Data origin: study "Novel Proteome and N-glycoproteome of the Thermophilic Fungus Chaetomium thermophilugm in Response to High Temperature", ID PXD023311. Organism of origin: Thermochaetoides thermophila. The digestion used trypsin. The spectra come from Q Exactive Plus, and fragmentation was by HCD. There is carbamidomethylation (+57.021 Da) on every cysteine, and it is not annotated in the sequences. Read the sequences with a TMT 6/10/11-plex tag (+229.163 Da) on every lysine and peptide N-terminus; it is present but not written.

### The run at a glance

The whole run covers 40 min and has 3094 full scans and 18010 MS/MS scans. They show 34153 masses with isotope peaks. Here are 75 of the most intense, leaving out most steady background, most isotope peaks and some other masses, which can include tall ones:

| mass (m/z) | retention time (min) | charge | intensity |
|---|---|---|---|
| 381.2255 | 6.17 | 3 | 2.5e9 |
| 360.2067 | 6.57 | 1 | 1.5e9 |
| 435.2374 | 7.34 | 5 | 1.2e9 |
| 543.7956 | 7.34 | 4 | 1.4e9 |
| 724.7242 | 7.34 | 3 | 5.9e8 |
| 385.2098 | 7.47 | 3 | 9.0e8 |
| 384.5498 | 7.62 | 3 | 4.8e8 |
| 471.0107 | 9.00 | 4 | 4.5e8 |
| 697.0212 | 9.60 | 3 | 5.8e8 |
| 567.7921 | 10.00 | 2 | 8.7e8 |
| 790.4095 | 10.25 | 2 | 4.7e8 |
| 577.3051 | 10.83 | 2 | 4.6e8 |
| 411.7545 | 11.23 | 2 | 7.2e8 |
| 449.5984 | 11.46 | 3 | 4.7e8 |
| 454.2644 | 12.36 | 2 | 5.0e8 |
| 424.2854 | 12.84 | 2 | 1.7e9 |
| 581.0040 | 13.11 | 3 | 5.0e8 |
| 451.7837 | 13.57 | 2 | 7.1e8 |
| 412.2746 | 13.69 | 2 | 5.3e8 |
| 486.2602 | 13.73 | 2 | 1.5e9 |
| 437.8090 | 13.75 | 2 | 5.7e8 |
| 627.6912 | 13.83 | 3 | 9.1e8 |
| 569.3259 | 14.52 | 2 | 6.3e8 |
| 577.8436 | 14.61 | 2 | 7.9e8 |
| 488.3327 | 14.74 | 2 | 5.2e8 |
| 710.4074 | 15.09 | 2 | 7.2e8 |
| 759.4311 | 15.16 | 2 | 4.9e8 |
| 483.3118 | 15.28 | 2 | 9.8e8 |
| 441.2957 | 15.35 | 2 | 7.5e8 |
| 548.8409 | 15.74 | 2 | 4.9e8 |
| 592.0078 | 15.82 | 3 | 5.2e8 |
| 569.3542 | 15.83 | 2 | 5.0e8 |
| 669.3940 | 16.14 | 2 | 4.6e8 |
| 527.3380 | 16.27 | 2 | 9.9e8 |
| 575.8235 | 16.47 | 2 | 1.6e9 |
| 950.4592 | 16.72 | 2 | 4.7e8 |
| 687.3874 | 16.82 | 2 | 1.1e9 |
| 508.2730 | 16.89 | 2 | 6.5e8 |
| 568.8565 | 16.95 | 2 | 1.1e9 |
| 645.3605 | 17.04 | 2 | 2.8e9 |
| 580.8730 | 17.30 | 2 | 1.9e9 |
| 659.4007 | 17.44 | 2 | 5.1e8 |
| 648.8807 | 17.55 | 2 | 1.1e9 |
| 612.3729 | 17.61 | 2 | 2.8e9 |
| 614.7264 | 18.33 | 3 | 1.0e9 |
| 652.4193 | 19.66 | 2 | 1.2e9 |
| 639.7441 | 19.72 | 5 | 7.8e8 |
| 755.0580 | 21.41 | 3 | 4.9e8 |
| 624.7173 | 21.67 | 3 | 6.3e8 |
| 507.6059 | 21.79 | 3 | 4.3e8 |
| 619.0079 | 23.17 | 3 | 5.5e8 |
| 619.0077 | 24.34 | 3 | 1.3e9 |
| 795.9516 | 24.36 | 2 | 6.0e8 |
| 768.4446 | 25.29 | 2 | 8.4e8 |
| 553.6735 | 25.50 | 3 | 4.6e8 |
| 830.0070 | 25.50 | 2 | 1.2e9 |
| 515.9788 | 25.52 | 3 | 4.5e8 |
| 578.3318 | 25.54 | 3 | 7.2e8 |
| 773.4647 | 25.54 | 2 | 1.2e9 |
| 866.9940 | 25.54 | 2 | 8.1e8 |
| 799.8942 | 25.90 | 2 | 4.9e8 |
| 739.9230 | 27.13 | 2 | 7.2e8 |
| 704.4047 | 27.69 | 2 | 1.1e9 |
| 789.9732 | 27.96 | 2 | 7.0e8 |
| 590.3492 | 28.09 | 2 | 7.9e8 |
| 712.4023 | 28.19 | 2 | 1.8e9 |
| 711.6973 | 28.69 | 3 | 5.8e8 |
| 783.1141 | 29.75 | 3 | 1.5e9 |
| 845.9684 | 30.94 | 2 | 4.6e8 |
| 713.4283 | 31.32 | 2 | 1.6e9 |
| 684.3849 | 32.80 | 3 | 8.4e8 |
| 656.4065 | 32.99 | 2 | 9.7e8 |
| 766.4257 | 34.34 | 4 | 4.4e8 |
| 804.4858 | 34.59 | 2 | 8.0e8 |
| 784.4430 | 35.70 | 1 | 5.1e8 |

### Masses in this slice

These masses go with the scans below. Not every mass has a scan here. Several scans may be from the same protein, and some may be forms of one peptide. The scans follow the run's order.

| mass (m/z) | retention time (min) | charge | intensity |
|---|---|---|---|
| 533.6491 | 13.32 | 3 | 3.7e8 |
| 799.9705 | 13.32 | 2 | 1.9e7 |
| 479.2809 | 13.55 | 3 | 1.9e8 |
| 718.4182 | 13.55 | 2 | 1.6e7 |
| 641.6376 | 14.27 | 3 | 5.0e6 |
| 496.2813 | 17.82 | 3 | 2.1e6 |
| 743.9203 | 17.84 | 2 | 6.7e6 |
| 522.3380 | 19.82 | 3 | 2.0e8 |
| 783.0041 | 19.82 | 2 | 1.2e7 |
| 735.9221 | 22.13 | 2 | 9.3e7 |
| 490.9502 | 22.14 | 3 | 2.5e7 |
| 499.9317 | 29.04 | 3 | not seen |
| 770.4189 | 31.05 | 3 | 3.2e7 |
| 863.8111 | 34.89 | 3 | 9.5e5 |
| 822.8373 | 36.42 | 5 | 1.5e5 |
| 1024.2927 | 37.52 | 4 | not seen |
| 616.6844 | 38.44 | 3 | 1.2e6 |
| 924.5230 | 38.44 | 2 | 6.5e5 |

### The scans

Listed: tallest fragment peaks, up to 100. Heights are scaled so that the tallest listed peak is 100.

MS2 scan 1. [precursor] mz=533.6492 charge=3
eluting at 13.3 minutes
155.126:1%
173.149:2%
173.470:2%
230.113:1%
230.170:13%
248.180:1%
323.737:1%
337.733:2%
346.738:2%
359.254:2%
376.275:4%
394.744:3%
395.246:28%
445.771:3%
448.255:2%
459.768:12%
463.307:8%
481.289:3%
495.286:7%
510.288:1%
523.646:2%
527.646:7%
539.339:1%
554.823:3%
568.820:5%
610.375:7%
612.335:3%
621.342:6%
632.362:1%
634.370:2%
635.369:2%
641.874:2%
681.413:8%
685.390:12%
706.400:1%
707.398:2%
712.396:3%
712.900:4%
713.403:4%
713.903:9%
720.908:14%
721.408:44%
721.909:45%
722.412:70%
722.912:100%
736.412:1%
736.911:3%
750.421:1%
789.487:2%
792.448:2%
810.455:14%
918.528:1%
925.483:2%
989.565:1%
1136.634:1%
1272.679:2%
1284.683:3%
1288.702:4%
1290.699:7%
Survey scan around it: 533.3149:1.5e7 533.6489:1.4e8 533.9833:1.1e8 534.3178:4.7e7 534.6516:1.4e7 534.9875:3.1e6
Matches:
1. SKDEAFSK | high
Source protein: Ribosome-associated molecular chaperone SSB1 (SSB1, G0SCU5, Chaetomium thermophilum)
Matched peaks: 395.246 b(3)++ | 810.455 y(5) | 230.170 whole tag | 459.768 b(4)++ | 681.413 y(4) | 463.307 y(2) | 610.375 y(3) | 527.646 prec-H2O+++ | 495.286 b(5)++ | 568.820 b(6)++ | 376.275 y(1) | 612.335 b(7)++ | 641.874 y(7)++ | 792.448 y(5)-H2O | 925.483 y(6) | 789.487 b(3) | 337.733 b(2)++ | 1136.634 b(6) | 989.565 b(5) | 918.528 b(4)

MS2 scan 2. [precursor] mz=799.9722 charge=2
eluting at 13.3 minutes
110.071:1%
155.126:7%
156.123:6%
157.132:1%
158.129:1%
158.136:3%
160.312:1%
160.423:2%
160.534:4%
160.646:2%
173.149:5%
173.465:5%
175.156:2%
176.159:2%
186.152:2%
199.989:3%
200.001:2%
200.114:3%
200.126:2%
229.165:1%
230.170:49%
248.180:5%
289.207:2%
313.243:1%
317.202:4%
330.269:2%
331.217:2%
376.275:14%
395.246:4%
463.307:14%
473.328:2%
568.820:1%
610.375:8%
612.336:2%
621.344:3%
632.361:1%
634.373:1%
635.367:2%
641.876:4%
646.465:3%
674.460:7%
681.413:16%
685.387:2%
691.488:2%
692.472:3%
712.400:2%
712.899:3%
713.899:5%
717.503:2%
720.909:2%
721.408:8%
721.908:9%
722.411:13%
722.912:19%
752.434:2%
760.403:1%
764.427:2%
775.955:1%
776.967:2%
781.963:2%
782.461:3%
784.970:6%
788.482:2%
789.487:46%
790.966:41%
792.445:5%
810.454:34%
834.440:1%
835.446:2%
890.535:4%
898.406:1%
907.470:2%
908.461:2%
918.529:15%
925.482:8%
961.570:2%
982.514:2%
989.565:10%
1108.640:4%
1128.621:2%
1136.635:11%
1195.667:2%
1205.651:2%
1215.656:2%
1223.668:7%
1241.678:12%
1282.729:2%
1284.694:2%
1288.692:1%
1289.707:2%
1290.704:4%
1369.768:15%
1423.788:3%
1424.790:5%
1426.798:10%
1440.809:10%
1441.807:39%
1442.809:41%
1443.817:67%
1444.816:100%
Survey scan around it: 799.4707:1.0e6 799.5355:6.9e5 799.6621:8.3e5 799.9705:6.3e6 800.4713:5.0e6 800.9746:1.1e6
The same neutral mass as scan 1, in a different charge state and at about the same time. The peaks in common include that scan's b(7)++, y(1), y(2), y(3), y(4), y(5), y(6) and y(7)++.
Matches:
1. SKDEAFSK | high
Source protein: Ribosome-associated molecular chaperone SSB1 (SSB1, G0SCU5, Chaetomium thermophilum)
Matched peaks: 230.170 whole tag | 789.487 b(3) | 790.966 prec-H2O++ | 810.454 y(5) | 681.413 y(4) | 918.529 b(4) | 376.275 y(1) | 463.307 y(2) | 1136.635 b(6) | 989.565 b(5) | 925.482 y(6) | 610.375 y(3) | 1223.668 b(7) | 674.460 b(2) | 792.445 y(5)-H2O | 1108.640 a(6) | 317.202 b(1) | 890.535 a(4) | 641.876 y(7)++ | 646.465 a(2) | 1282.729 y(7) | 961.570 a(5) | 1205.651 b(7)-H2O | 908.461 y(6)-NH3 | 907.470 y(6)-H2O | 1195.667 a(7) | 612.336 b(7)++ | 289.207 a(1) | 568.820 b(6)++

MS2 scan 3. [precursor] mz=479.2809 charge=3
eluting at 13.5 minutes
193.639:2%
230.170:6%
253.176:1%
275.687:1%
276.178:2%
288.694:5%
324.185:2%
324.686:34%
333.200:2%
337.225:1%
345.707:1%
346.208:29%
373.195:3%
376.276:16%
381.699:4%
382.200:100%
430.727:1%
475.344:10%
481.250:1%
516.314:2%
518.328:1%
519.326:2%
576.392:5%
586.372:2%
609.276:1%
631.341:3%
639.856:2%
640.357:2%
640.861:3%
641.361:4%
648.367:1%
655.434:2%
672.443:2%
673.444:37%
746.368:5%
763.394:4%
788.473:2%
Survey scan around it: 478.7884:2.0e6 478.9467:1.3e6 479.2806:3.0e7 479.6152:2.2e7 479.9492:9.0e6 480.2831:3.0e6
Matches:
1. RFDDPTVK | high
Source protein: Ribosome-associated molecular chaperone SSB1 (SSB1, G0SCU5, Chaetomium thermophilum)
Matched peaks: 382.200 b(4)++ | 673.444 y(4) | 324.686 b(3)++ | 376.276 y(1) | 475.344 y(2) | 230.170 whole tag | 576.392 y(3) | 746.368 b(4)-NH3 | 763.394 b(4) | 631.341 b(3)-NH3 | 373.195 b(4)-H2O++ | 516.314 b(2)-NH3 | 788.473 y(5) | 193.639 b(1)++ | 655.434 y(4)-H2O | 481.250 b(6)++ | 648.367 b(3) | 337.225 y(4)++ | 430.727 b(5)++

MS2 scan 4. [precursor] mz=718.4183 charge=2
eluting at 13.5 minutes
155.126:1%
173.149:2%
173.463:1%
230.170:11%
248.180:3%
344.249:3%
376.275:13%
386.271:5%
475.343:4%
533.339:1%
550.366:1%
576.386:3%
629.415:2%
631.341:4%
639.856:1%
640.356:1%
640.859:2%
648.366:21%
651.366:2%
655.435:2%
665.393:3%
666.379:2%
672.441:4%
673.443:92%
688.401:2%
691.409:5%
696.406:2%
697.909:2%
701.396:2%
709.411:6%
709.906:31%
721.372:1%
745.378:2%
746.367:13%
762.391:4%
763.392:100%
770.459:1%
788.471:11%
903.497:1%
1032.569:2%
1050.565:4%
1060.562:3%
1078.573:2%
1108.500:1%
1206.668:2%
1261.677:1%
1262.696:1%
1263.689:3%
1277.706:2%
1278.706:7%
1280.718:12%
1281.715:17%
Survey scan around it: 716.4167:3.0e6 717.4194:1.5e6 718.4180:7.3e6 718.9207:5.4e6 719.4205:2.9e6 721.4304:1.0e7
The same neutral mass as scan 3, in a different charge state and at about the same time. Shared peaks include scan 3's b(3), b(4), y(1), y(2), y(3), y(4) and y(5).
Matches:
1. RFDDPTVK | high
Source protein: Ribosome-associated molecular chaperone SSB1 (SSB1, G0SCU5, Chaetomium thermophilum)
Matched peaks: 763.392 b(4) | 673.443 y(4) | 709.906 prec-NH3++ | 648.366 b(3) | 376.275 y(1) | 746.367 b(4)-NH3 | 230.170 whole tag | 788.471 y(5) | 709.411 prec-H2O++ | 386.271 b(1) | 475.343 y(2) | 631.341 b(3)-NH3 | 1050.565 y(7) | 1060.562 b(7) | 576.386 y(3) | 655.435 y(4)-H2O | 745.378 b(4)-H2O | 1032.569 a(7) | 770.459 y(5)-H2O | 903.497 y(6) | 533.339 b(2)

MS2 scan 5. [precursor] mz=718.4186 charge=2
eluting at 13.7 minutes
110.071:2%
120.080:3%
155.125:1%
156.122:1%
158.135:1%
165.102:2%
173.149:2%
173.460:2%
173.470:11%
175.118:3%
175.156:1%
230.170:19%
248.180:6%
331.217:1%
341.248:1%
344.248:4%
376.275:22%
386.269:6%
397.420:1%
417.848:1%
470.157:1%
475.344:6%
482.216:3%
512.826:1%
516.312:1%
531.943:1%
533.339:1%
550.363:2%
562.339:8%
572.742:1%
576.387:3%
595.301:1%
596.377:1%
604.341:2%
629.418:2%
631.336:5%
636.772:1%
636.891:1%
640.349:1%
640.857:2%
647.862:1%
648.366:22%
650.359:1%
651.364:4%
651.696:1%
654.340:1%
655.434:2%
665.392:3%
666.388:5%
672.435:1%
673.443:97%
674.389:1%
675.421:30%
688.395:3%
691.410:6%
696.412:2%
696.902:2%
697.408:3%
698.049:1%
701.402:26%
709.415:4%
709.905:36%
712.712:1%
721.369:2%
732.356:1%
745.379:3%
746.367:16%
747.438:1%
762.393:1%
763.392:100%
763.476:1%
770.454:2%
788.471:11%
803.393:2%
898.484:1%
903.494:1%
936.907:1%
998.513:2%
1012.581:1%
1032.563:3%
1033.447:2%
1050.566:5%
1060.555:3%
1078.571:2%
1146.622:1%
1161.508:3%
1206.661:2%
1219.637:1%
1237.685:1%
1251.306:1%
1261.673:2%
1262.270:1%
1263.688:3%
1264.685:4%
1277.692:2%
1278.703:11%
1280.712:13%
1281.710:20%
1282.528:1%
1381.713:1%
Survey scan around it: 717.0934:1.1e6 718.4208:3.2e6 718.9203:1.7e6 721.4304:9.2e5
Same precursor as scan 4 and at about the same time. Shared peaks include that scan's b(7), y(1), y(2), y(3), y(4), y(5), y(6) and y(7).
Matches:
1. RFDDPTVK | high
Source protein: Ribosome-associated molecular chaperone SSB1 (SSB1, G0SCU5, Chaetomium thermophilum)
Matched peaks: 763.392 b(4) | 673.443 y(4) | 709.905 prec-NH3++ | 648.366 b(3) | 376.275 y(1) | 230.170 whole tag | 746.367 b(4)-NH3 | 788.471 y(5) | 386.269 b(1) | 475.344 y(2) | 1050.566 y(7) | 631.336 b(3)-NH3 | 709.415 prec-H2O++ | 1060.555 b(7) | 120.080 F immonium | 576.387 y(3) | 745.379 b(4)-H2O | 1032.563 y(7)-H2O | 655.434 y(4)-H2O | 770.454 y(5)-H2O | 516.312 b(2)-NH3 | 533.339 b(2) | 903.494 y(6)

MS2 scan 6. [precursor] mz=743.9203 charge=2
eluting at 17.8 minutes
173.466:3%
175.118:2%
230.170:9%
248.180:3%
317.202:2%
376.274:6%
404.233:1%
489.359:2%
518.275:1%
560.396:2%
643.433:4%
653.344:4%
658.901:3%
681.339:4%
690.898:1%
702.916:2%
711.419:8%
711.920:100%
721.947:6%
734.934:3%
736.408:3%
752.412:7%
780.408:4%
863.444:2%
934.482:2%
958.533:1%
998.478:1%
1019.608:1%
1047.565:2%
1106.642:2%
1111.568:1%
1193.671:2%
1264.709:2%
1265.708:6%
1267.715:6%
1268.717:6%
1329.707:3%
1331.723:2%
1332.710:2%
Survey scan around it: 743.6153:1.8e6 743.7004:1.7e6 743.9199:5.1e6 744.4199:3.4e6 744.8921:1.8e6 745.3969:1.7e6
Matches:
1. SSGGYVM(+15.99)ALK | fairly high
Source protein: Isocitrate dehydrogenase [NADP] (CTHT_0046180, G0S9K2, Chaetomium thermophilum)
Matched peaks: 711.920 prec-CH4SO++ | 230.170 whole tag | 752.412 a(6) | 376.274 y(1) | 780.408 b(6) | 653.344 a(5) | 681.339 b(5) | 643.433 y(4)-CH4SO | 317.202 b(1) | 560.396 y(3) | 489.359 y(2) | 934.482 b(8)-CH4SO | 1047.565 b(9)-CH4SO | 863.444 b(7)-CH4SO | 1106.642 y(9)-CH4SO | 518.275 b(4) | 1111.568 b(9) | 1019.608 y(8)-CH4SO | 404.233 b(2) | 998.478 b(8)

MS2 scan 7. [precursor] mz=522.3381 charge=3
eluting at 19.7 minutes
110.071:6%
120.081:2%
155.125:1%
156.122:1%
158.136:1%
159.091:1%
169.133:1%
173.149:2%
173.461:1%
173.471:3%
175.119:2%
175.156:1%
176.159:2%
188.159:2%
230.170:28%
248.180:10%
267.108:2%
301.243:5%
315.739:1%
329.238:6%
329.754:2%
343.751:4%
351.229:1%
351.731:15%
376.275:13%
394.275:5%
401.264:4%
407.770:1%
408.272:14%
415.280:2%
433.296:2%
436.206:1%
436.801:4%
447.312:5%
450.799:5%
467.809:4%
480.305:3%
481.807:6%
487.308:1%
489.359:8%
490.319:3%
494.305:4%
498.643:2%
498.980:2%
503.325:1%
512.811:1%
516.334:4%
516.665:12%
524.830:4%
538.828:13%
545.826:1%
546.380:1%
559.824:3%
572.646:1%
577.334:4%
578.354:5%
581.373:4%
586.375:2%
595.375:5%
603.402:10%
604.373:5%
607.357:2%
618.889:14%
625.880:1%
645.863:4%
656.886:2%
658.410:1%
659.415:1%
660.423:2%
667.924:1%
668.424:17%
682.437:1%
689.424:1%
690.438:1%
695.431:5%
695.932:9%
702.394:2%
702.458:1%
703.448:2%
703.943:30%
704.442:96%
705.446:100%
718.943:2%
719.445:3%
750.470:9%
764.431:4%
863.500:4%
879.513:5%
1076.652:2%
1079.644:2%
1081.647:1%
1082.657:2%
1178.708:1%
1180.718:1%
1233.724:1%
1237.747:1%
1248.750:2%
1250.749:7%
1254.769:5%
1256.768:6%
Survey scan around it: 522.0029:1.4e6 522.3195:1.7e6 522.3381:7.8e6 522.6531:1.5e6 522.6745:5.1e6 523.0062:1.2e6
Matches:
1. VKEFNLK | high
Source protein: Isocitrate dehydrogenase [NADP] (CTHT_0046180, G0S9K2, Chaetomium thermophilum)
Matched peaks: 230.170 whole tag | 408.272 b(3)++ | 618.889 y(6)++ | 376.275 y(1) | 538.828 b(5)++ | 516.665 prec-NH3+++ | 603.402 y(3) | 750.470 y(4) | 489.359 y(2) | 481.807 b(4)++ | 329.238 b(1) | 879.513 y(5) | 595.375 b(6)++ | 301.243 a(1) | 516.334 prec-H2O+++ | 343.751 b(2)++ | 1076.652 b(5) | 120.081 F immonium | 586.375 y(3)-NH3

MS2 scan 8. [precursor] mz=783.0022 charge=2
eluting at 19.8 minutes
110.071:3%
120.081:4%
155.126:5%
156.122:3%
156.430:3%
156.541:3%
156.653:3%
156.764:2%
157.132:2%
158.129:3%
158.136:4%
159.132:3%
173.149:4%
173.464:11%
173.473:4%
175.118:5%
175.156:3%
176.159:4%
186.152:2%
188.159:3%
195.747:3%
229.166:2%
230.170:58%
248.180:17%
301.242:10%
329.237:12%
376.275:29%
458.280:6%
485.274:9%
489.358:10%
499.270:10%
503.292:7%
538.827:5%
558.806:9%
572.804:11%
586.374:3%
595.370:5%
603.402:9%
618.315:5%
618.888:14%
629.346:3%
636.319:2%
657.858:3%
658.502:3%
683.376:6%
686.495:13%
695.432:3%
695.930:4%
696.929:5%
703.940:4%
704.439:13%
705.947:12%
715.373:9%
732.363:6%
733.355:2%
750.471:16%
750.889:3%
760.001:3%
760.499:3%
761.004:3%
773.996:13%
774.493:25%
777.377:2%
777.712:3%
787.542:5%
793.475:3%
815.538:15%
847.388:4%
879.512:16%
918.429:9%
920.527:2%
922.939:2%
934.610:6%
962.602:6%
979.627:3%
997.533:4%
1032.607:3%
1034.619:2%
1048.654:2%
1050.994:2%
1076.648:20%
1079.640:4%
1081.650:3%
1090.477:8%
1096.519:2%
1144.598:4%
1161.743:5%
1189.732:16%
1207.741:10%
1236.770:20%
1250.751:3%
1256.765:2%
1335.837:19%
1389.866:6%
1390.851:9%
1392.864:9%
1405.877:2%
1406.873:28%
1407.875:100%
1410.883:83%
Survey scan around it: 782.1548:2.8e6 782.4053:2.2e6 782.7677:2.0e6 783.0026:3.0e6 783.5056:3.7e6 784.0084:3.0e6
Same neutral mass as scan 7, at another charge and at about the same time. Shared peaks include that scan's b(5)++, b(6)++, y(1), y(2), y(3), y(4), y(5) and y(6)++.
Matches:
1. VKEFNLK | high
Source protein: Isocitrate dehydrogenase [NADP] (CTHT_0046180, G0S9K2, Chaetomium thermophilum)
Matched peaks: 230.170 whole tag | 376.275 y(1) | 774.493 prec-NH3++ | 1076.648 b(5) | 1236.770 y(6) | 1189.732 b(6) | 750.471 y(4) | 879.512 y(5) | 815.538 b(3) | 618.888 y(6)++ | 686.495 b(2) | 773.996 prec-H2O++ | 329.237 b(1) | 489.358 y(2) | 301.242 a(1) | 603.402 y(3) | 934.610 a(4) | 962.602 b(4) | 1161.743 a(6) | 595.370 b(6)++ | 787.542 a(3) | 538.827 b(5)++ | 120.081 F immonium | 586.374 y(3)-NH3 | 658.502 a(2) | 1048.654 a(5)

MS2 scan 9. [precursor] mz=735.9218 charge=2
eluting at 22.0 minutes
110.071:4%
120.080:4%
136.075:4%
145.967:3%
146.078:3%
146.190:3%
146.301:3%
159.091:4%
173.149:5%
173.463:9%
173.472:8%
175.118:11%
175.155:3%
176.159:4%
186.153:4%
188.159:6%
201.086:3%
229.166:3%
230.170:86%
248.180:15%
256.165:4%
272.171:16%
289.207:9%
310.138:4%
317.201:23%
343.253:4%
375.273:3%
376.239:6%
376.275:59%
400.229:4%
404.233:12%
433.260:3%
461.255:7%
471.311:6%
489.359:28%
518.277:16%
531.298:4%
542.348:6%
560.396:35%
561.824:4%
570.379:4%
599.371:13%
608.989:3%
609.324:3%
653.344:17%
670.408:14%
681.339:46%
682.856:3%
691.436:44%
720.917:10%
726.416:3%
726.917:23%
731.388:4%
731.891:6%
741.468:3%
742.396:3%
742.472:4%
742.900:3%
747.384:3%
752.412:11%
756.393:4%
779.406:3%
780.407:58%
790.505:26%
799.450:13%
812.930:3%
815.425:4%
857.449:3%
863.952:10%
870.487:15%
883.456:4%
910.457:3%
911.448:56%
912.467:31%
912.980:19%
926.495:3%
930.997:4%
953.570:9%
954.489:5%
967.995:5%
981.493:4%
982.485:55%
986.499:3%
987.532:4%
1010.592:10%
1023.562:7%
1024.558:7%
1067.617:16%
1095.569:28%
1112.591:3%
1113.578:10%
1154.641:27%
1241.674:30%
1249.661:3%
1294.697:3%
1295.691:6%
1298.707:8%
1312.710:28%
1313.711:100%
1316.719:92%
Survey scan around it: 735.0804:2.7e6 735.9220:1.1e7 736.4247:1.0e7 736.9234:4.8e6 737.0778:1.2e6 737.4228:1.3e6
Against scan 6, the neutral mass is about 16.00 Da lighter. Shared peaks include that scan's b(1), b(2), b(4), b(5), b(6), y(1), y(2) and y(3). Shifted by that mass: scan 6's b(8) to 982.485, b(9) to 1095.569.
Matches:
1. SSGGYVMALK | high
Source protein: Isocitrate dehydrogenase [NADP] (CTHT_0046180, G0S9K2, Chaetomium thermophilum)
Matched peaks: 230.170 whole tag | 376.275 y(1) | 780.407 b(6) | 911.448 b(7) | 982.485 b(8) | 681.339 b(5) | 691.436 y(4) | 560.396 y(3) | 489.359 y(2) | 1095.569 b(9) | 1154.641 y(9) | 790.505 y(5) | 726.917 prec-H2O++ | 317.201 b(1) | 653.344 a(5) | 1067.617 y(8) | 518.277 b(4) | 404.233 b(2) | 752.412 a(6) | 1010.592 y(7) | 953.570 y(6) | 289.207 a(1) | 461.255 b(3) | 376.239 a(2) | 954.489 a(8) | 883.456 a(7) | 136.075 Y immonium | 433.260 a(3)

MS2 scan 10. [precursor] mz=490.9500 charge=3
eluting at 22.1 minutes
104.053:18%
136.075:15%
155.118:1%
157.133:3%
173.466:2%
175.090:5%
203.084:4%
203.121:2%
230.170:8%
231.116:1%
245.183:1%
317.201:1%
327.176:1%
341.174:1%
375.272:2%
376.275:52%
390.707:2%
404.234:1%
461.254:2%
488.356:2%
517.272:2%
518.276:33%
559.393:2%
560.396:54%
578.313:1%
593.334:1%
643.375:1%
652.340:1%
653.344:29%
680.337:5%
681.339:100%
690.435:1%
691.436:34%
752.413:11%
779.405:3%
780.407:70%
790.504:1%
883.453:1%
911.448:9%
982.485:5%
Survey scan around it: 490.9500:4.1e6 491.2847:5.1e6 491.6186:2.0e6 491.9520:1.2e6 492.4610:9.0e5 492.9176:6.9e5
Same neutral mass as scan 9, in a different charge state and at about the same time. Shared peaks include that scan's b(5), b(6), b(7), b(8), y(1), y(3), y(4) and y(5).
Matches:
1. SSGGYVMALK | high
Source protein: Isocitrate dehydrogenase [NADP] (CTHT_0046180, G0S9K2, Chaetomium thermophilum)
Matched peaks: 681.339 b(5) | 780.407 b(6) | 560.396 y(3) | 376.275 y(1) | 691.436 y(4) | 518.276 b(4) | 653.344 a(5) | 104.053 M immonium | 136.075 Y immonium | 752.413 a(6) | 911.448 b(7) | 230.170 whole tag | 175.090 internal MA-CO | 982.485 b(8) | 203.084 internal MA | 461.254 b(3) | 203.121 internal VM-CO | 317.201 b(1) | 245.183 y(2)++ | 404.234 b(2) | 790.504 y(5) | 231.116 internal VM | 883.453 a(7)

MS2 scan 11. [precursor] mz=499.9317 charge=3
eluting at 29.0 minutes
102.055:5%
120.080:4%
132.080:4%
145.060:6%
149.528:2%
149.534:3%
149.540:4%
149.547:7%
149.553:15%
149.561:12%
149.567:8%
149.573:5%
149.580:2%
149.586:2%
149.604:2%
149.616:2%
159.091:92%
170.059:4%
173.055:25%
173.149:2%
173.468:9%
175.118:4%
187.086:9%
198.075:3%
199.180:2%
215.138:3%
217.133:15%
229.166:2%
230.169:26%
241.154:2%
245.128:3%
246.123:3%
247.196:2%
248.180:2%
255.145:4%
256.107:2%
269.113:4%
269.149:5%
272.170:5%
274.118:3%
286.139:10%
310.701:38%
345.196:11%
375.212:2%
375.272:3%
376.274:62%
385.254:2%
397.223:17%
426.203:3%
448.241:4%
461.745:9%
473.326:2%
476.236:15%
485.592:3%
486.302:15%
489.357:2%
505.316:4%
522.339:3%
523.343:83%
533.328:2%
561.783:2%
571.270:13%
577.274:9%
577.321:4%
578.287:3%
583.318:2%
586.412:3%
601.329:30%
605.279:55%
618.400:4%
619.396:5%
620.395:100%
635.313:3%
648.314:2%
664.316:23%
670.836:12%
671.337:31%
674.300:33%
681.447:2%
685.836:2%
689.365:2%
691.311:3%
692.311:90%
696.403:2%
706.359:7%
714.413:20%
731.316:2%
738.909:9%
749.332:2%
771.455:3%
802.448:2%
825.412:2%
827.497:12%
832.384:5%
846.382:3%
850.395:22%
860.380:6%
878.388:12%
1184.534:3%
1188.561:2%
Matches:
1. DMESWPFK | high
Source protein: Ribosome-associated molecular chaperone SSB1 (SSB1, G0SCU5, Chaetomium thermophilum)
Matched peaks: 620.395 y(3) | 159.091 W immonium | 692.311 b(4) | 523.343 y(2) | 376.274 y(1) | 605.279 b(3) | 310.701 y(3)++ | 674.300 b(4)-H2O | 230.169 whole tag | 664.316 a(4) | 850.395 a(5) | 217.133 internal PF-CO | 476.236 b(2) | 878.388 b(5) | 345.196 b(1) | 860.380 b(5)-H2O | 102.055 E immonium | 120.080 F immonium | 448.241 a(2) | 245.128 internal PF | 246.123 internal SW-CO | 274.118 internal SW | 256.107 internal SW-H2O

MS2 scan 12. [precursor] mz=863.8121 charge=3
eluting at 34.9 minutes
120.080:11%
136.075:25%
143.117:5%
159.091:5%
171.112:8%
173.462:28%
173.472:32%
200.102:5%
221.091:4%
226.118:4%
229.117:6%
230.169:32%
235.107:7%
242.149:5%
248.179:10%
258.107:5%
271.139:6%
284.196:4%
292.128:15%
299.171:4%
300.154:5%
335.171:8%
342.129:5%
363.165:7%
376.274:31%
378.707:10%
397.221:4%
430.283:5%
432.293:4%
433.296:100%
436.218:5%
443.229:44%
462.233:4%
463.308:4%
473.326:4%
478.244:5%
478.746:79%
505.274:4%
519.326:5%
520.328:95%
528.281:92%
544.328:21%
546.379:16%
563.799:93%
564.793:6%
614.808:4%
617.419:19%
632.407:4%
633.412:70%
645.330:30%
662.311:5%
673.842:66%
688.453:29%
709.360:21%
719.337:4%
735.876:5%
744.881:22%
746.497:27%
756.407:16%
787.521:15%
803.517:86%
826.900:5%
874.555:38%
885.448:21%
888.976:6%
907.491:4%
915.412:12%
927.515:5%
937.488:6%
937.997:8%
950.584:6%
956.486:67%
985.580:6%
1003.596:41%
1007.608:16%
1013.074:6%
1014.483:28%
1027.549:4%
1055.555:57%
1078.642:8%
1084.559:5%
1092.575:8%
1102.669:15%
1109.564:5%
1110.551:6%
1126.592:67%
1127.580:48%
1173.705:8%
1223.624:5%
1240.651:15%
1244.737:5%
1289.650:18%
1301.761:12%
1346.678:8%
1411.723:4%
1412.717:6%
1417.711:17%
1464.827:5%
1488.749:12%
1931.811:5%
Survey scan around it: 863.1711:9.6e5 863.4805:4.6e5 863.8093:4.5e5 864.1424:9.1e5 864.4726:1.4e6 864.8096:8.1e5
Matches:
1. SINPDEAVAYGAAVQAGILSGK | high
Source protein: Ribosome-associated molecular chaperone SSB1 (SSB1, G0SCU5, Chaetomium thermophilum)
Matched peaks: 433.296 y(2) | 520.328 y(3) | 803.517 y(6) | 633.412 y(4) | 1126.592 b(9) | 956.486 b(7) | 1055.555 b(8) | 874.555 y(7) | 230.169 whole tag | 376.274 y(1) | 746.497 y(5) | 136.075 Y immonium | 544.328 b(3) | 885.448 b(6) | 1289.650 b(10) | 1417.711 b(12) | 756.407 b(5) | 292.128 internal AYG | 1488.749 b(13) | 1346.678 b(11) | 171.112 internal AV | 363.165 internal AYGA | 235.107 internal AY | 985.580 y(8)-NH3 | 430.283 b(2) | 143.117 internal AV-CO | 242.149 internal AVA | 1109.564 b(9)-NH3 | 300.154 internal EAV | 342.129 internal PDE | 200.102 internal QA | 221.091 internal YG | 284.196 internal GIL | 299.171 internal AVQ

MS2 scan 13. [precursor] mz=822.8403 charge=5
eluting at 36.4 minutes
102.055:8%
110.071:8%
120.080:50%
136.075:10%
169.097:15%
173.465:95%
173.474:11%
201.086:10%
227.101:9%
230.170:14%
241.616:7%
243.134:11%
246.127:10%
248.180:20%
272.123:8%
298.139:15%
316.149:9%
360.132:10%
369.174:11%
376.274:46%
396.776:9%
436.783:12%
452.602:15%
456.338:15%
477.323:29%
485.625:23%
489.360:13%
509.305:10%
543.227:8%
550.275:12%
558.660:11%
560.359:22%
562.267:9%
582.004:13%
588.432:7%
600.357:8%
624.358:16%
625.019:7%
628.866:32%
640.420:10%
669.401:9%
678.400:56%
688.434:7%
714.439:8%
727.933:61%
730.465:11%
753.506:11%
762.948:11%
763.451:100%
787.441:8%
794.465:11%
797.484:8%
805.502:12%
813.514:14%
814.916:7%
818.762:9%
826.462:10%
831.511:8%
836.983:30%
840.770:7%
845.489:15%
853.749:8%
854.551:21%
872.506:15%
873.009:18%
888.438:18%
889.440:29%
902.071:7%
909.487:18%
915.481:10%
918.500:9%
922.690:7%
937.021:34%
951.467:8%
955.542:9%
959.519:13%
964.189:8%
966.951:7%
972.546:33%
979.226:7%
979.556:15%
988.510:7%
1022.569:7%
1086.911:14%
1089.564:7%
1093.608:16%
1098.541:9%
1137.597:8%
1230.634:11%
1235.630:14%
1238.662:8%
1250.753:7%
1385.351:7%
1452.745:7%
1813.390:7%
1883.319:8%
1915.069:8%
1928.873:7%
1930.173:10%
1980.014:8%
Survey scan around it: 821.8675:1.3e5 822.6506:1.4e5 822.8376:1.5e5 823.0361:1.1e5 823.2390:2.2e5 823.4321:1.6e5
Matches:
1. GKLDGTPEVVAFAEALEQACIDTVDIDGIM(+15.99)TK | fairly high
Source protein: Isocitrate dehydrogenase [NADP] (CTHT_0046180, G0S9K2, Chaetomium thermophilum)
Matched peaks: 763.451 b(11)++ | 727.933 b(10)++ | 678.400 b(9)++ | 120.080 F immonium | 376.274 y(1) | 937.021 b(14)++ | 972.546 b(15)++ | 628.866 b(8)++ | 836.983 b(12)++ | 477.323 y(2) | 560.359 y(3)-CH4SO | 854.551 b(4)-H2O | 909.487 y(6) | 873.009 b(13)++ 13C | 624.358 y(3) | 1093.608 b(17)++ | 298.139 internal DTV-H2O | 845.489 y(6)-CH4SO | 872.506 b(13)++ | 230.170 whole tag | 436.783 b(4)++ | 730.465 y(5)-CH4SO | 794.465 y(5) | 360.132 internal QAC | 669.401 b(9)-H2O++ | 316.149 internal DTV | 102.055 E immonium | 1137.597 y(8) | 272.123 internal AEA | 1022.569 y(7) | 1452.745 y(11)

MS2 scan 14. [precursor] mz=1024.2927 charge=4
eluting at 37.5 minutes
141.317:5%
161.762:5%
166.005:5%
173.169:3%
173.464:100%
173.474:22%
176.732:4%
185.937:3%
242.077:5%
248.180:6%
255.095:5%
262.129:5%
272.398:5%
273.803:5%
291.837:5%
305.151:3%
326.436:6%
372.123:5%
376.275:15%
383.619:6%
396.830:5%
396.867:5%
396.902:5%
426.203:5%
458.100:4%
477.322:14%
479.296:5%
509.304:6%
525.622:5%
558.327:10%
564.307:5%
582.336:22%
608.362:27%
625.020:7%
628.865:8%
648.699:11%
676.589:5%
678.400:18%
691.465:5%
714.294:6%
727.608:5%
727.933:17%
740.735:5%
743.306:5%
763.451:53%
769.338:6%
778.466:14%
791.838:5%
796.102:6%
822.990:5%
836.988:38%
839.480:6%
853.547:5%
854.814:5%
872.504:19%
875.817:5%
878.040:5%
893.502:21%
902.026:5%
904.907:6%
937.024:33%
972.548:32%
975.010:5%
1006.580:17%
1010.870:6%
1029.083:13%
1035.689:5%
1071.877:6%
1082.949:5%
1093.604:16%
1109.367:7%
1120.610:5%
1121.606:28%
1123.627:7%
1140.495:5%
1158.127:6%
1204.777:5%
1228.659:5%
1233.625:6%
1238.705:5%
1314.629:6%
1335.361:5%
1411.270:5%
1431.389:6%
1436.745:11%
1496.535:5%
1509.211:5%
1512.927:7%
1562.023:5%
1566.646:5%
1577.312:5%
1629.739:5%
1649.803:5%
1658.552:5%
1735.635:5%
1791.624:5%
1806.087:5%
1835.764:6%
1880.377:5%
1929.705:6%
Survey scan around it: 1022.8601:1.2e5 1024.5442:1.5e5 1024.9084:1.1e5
Relative to scan 13, this peptide measures about 16.02 Da lighter. Recurring here: that scan's b(11)++, b(12)++, b(13)++, b(14)++, b(15)++, b(17)++, y(1) and y(2). Moved by the same mass: that scan's y(11) to 1436.745.
Matches:
1. GKLDGTPEVVAFAEALEQACIDTVDIDGIMTK | high
Source protein: Isocitrate dehydrogenase [NADP] (CTHT_0046180, G0S9K2, Chaetomium thermophilum)
Matched peaks: 763.451 b(11)++ | 836.988 b(12)++ | 937.024 b(14)++ | 972.548 b(15)++ | 1121.606 y(8) | 608.362 y(3) | 893.502 y(6) | 872.504 b(13)++ | 678.400 b(9)++ | 727.933 b(10)++ | 1006.580 y(7) | 1093.604 b(17)++ | 376.275 y(1) | 778.466 y(5) | 477.322 y(2) | 1029.083 b(16)++ | 1436.745 y(11) | 628.865 b(8)++ | 1238.705 b(8)-H2O

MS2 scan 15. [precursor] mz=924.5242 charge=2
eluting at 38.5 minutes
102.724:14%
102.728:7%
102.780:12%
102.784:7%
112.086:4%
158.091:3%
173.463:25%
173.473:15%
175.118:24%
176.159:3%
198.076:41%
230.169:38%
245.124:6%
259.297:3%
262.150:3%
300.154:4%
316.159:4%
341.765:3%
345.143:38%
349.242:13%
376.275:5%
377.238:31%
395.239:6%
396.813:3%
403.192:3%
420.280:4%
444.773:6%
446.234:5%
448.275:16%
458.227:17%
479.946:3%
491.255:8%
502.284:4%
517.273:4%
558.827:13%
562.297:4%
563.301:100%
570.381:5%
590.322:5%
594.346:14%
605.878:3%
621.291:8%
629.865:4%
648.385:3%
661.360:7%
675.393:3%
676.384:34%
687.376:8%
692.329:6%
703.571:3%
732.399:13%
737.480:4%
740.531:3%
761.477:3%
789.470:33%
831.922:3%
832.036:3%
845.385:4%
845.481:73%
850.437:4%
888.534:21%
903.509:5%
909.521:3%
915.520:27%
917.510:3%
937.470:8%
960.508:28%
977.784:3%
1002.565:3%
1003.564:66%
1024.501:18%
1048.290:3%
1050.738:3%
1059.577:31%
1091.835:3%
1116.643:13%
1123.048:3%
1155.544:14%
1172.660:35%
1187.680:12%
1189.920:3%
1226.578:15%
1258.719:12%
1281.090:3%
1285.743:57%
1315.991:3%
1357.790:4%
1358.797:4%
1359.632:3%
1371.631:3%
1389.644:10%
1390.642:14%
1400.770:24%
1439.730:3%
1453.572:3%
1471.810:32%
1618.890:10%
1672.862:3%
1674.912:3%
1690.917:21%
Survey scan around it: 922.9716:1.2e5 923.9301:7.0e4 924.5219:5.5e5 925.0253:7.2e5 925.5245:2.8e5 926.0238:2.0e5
Matches:
1. FADILVDLAAVASASR | high
Source protein: ABC1 atypical kinase-like domain-containing protein (CTHT_0067700, G0SGV4, Chaetomium thermophilum)
Matched peaks: 563.301 b(3) | 845.481 y(9) | 1003.564 b(7) | 1285.743 y(13) | 230.169 whole tag | 1172.660 y(12) | 676.384 b(4) | 789.470 b(5) | 1471.810 y(15) | 1059.577 y(11) | 377.238 b(1) | 960.508 y(10) | 915.520 prec-H2O++ | 1400.770 y(14) | 175.118 y(1) | 888.534 b(6) | 448.275 b(2) | 1116.643 b(8) | 732.399 y(8) | 349.242 a(1) | 1187.680 b(9) | 1258.719 b(10) | 491.255 y(5) | 661.360 y(7) | 245.124 y(2)-NH3 | 590.322 y(6) | 420.280 a(2) | 112.086 R-NH3 immonium | 1358.797 b(11) 13C | 1357.790 b(11) | 316.159 y(3)-NH3 | 300.154 internal ADI | 648.385 a(4) | 761.477 a(5) | 403.192 y(4)-NH3 | 158.091 y(1)-NH3 | 262.150 y(2)

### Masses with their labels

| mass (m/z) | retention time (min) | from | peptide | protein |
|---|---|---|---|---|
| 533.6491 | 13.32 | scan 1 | SKDEAFSK | SSB1 |
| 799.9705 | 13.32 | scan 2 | SKDEAFSK | SSB1 |
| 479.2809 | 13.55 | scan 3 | RFDDPTVK | SSB1 |
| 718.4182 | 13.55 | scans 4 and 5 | RFDDPTVK | SSB1 |
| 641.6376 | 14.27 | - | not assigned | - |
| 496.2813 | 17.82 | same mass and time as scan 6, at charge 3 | SSGGYVM(+15.99)ALK | Isocitrate dehydrogenase [NADP] (G0S9K2) |
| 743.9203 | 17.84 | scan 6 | SSGGYVM(+15.99)ALK | Isocitrate dehydrogenase [NADP] (G0S9K2) |
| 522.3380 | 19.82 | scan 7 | VKEFNLK | Isocitrate dehydrogenase [NADP] (G0S9K2) |
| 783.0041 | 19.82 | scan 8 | VKEFNLK | Isocitrate dehydrogenase [NADP] (G0S9K2) |
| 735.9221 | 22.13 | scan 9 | SSGGYVMALK | Isocitrate dehydrogenase [NADP] (G0S9K2) |
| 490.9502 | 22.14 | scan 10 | SSGGYVMALK | Isocitrate dehydrogenase [NADP] (G0S9K2) |
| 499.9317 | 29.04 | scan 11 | DMESWPFK | SSB1 |
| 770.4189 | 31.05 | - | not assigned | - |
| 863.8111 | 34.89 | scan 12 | SINPDEAVAYGAAVQAGILSGK | SSB1 |
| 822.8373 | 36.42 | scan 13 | GKLDGTPEVVAFAEALEQACIDTVDIDGIM(+15.99)TK | Isocitrate dehydrogenase [NADP] (G0S9K2) |
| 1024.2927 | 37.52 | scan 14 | GKLDGTPEVVAFAEALEQACIDTVDIDGIMTK | Isocitrate dehydrogenase [NADP] (G0S9K2) |
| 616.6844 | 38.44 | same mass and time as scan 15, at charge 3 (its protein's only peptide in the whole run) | FADILVDLAAVASASR | ABC1 atypical kinase-like domain-containing protein (G0SGV4) (rests on one peptide) |
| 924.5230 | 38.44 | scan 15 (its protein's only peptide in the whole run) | FADILVDLAAVASASR | ABC1 atypical kinase-like domain-containing protein (G0SGV4) (rests on one peptide) |

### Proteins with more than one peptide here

- Scans 1, 2, 3, 4, 5, 11 and 12: 4 peptides of Ribosome-associated molecular chaperone SSB1 (SSB1, G0SCU5, Chaetomium thermophilum). These scans cover residues 80-87, 89-96, 366-387 and 532-539 of its 614 residues.
- Scans 6, 7, 8, 9, 10, 13 and 14: 3 peptides of Isocitrate dehydrogenase [NADP] (CTHT_0046180, G0S9K2, Chaetomium thermophilum). These scans cover residues 152-158, 329-338 and 412-443 of its 482 residues.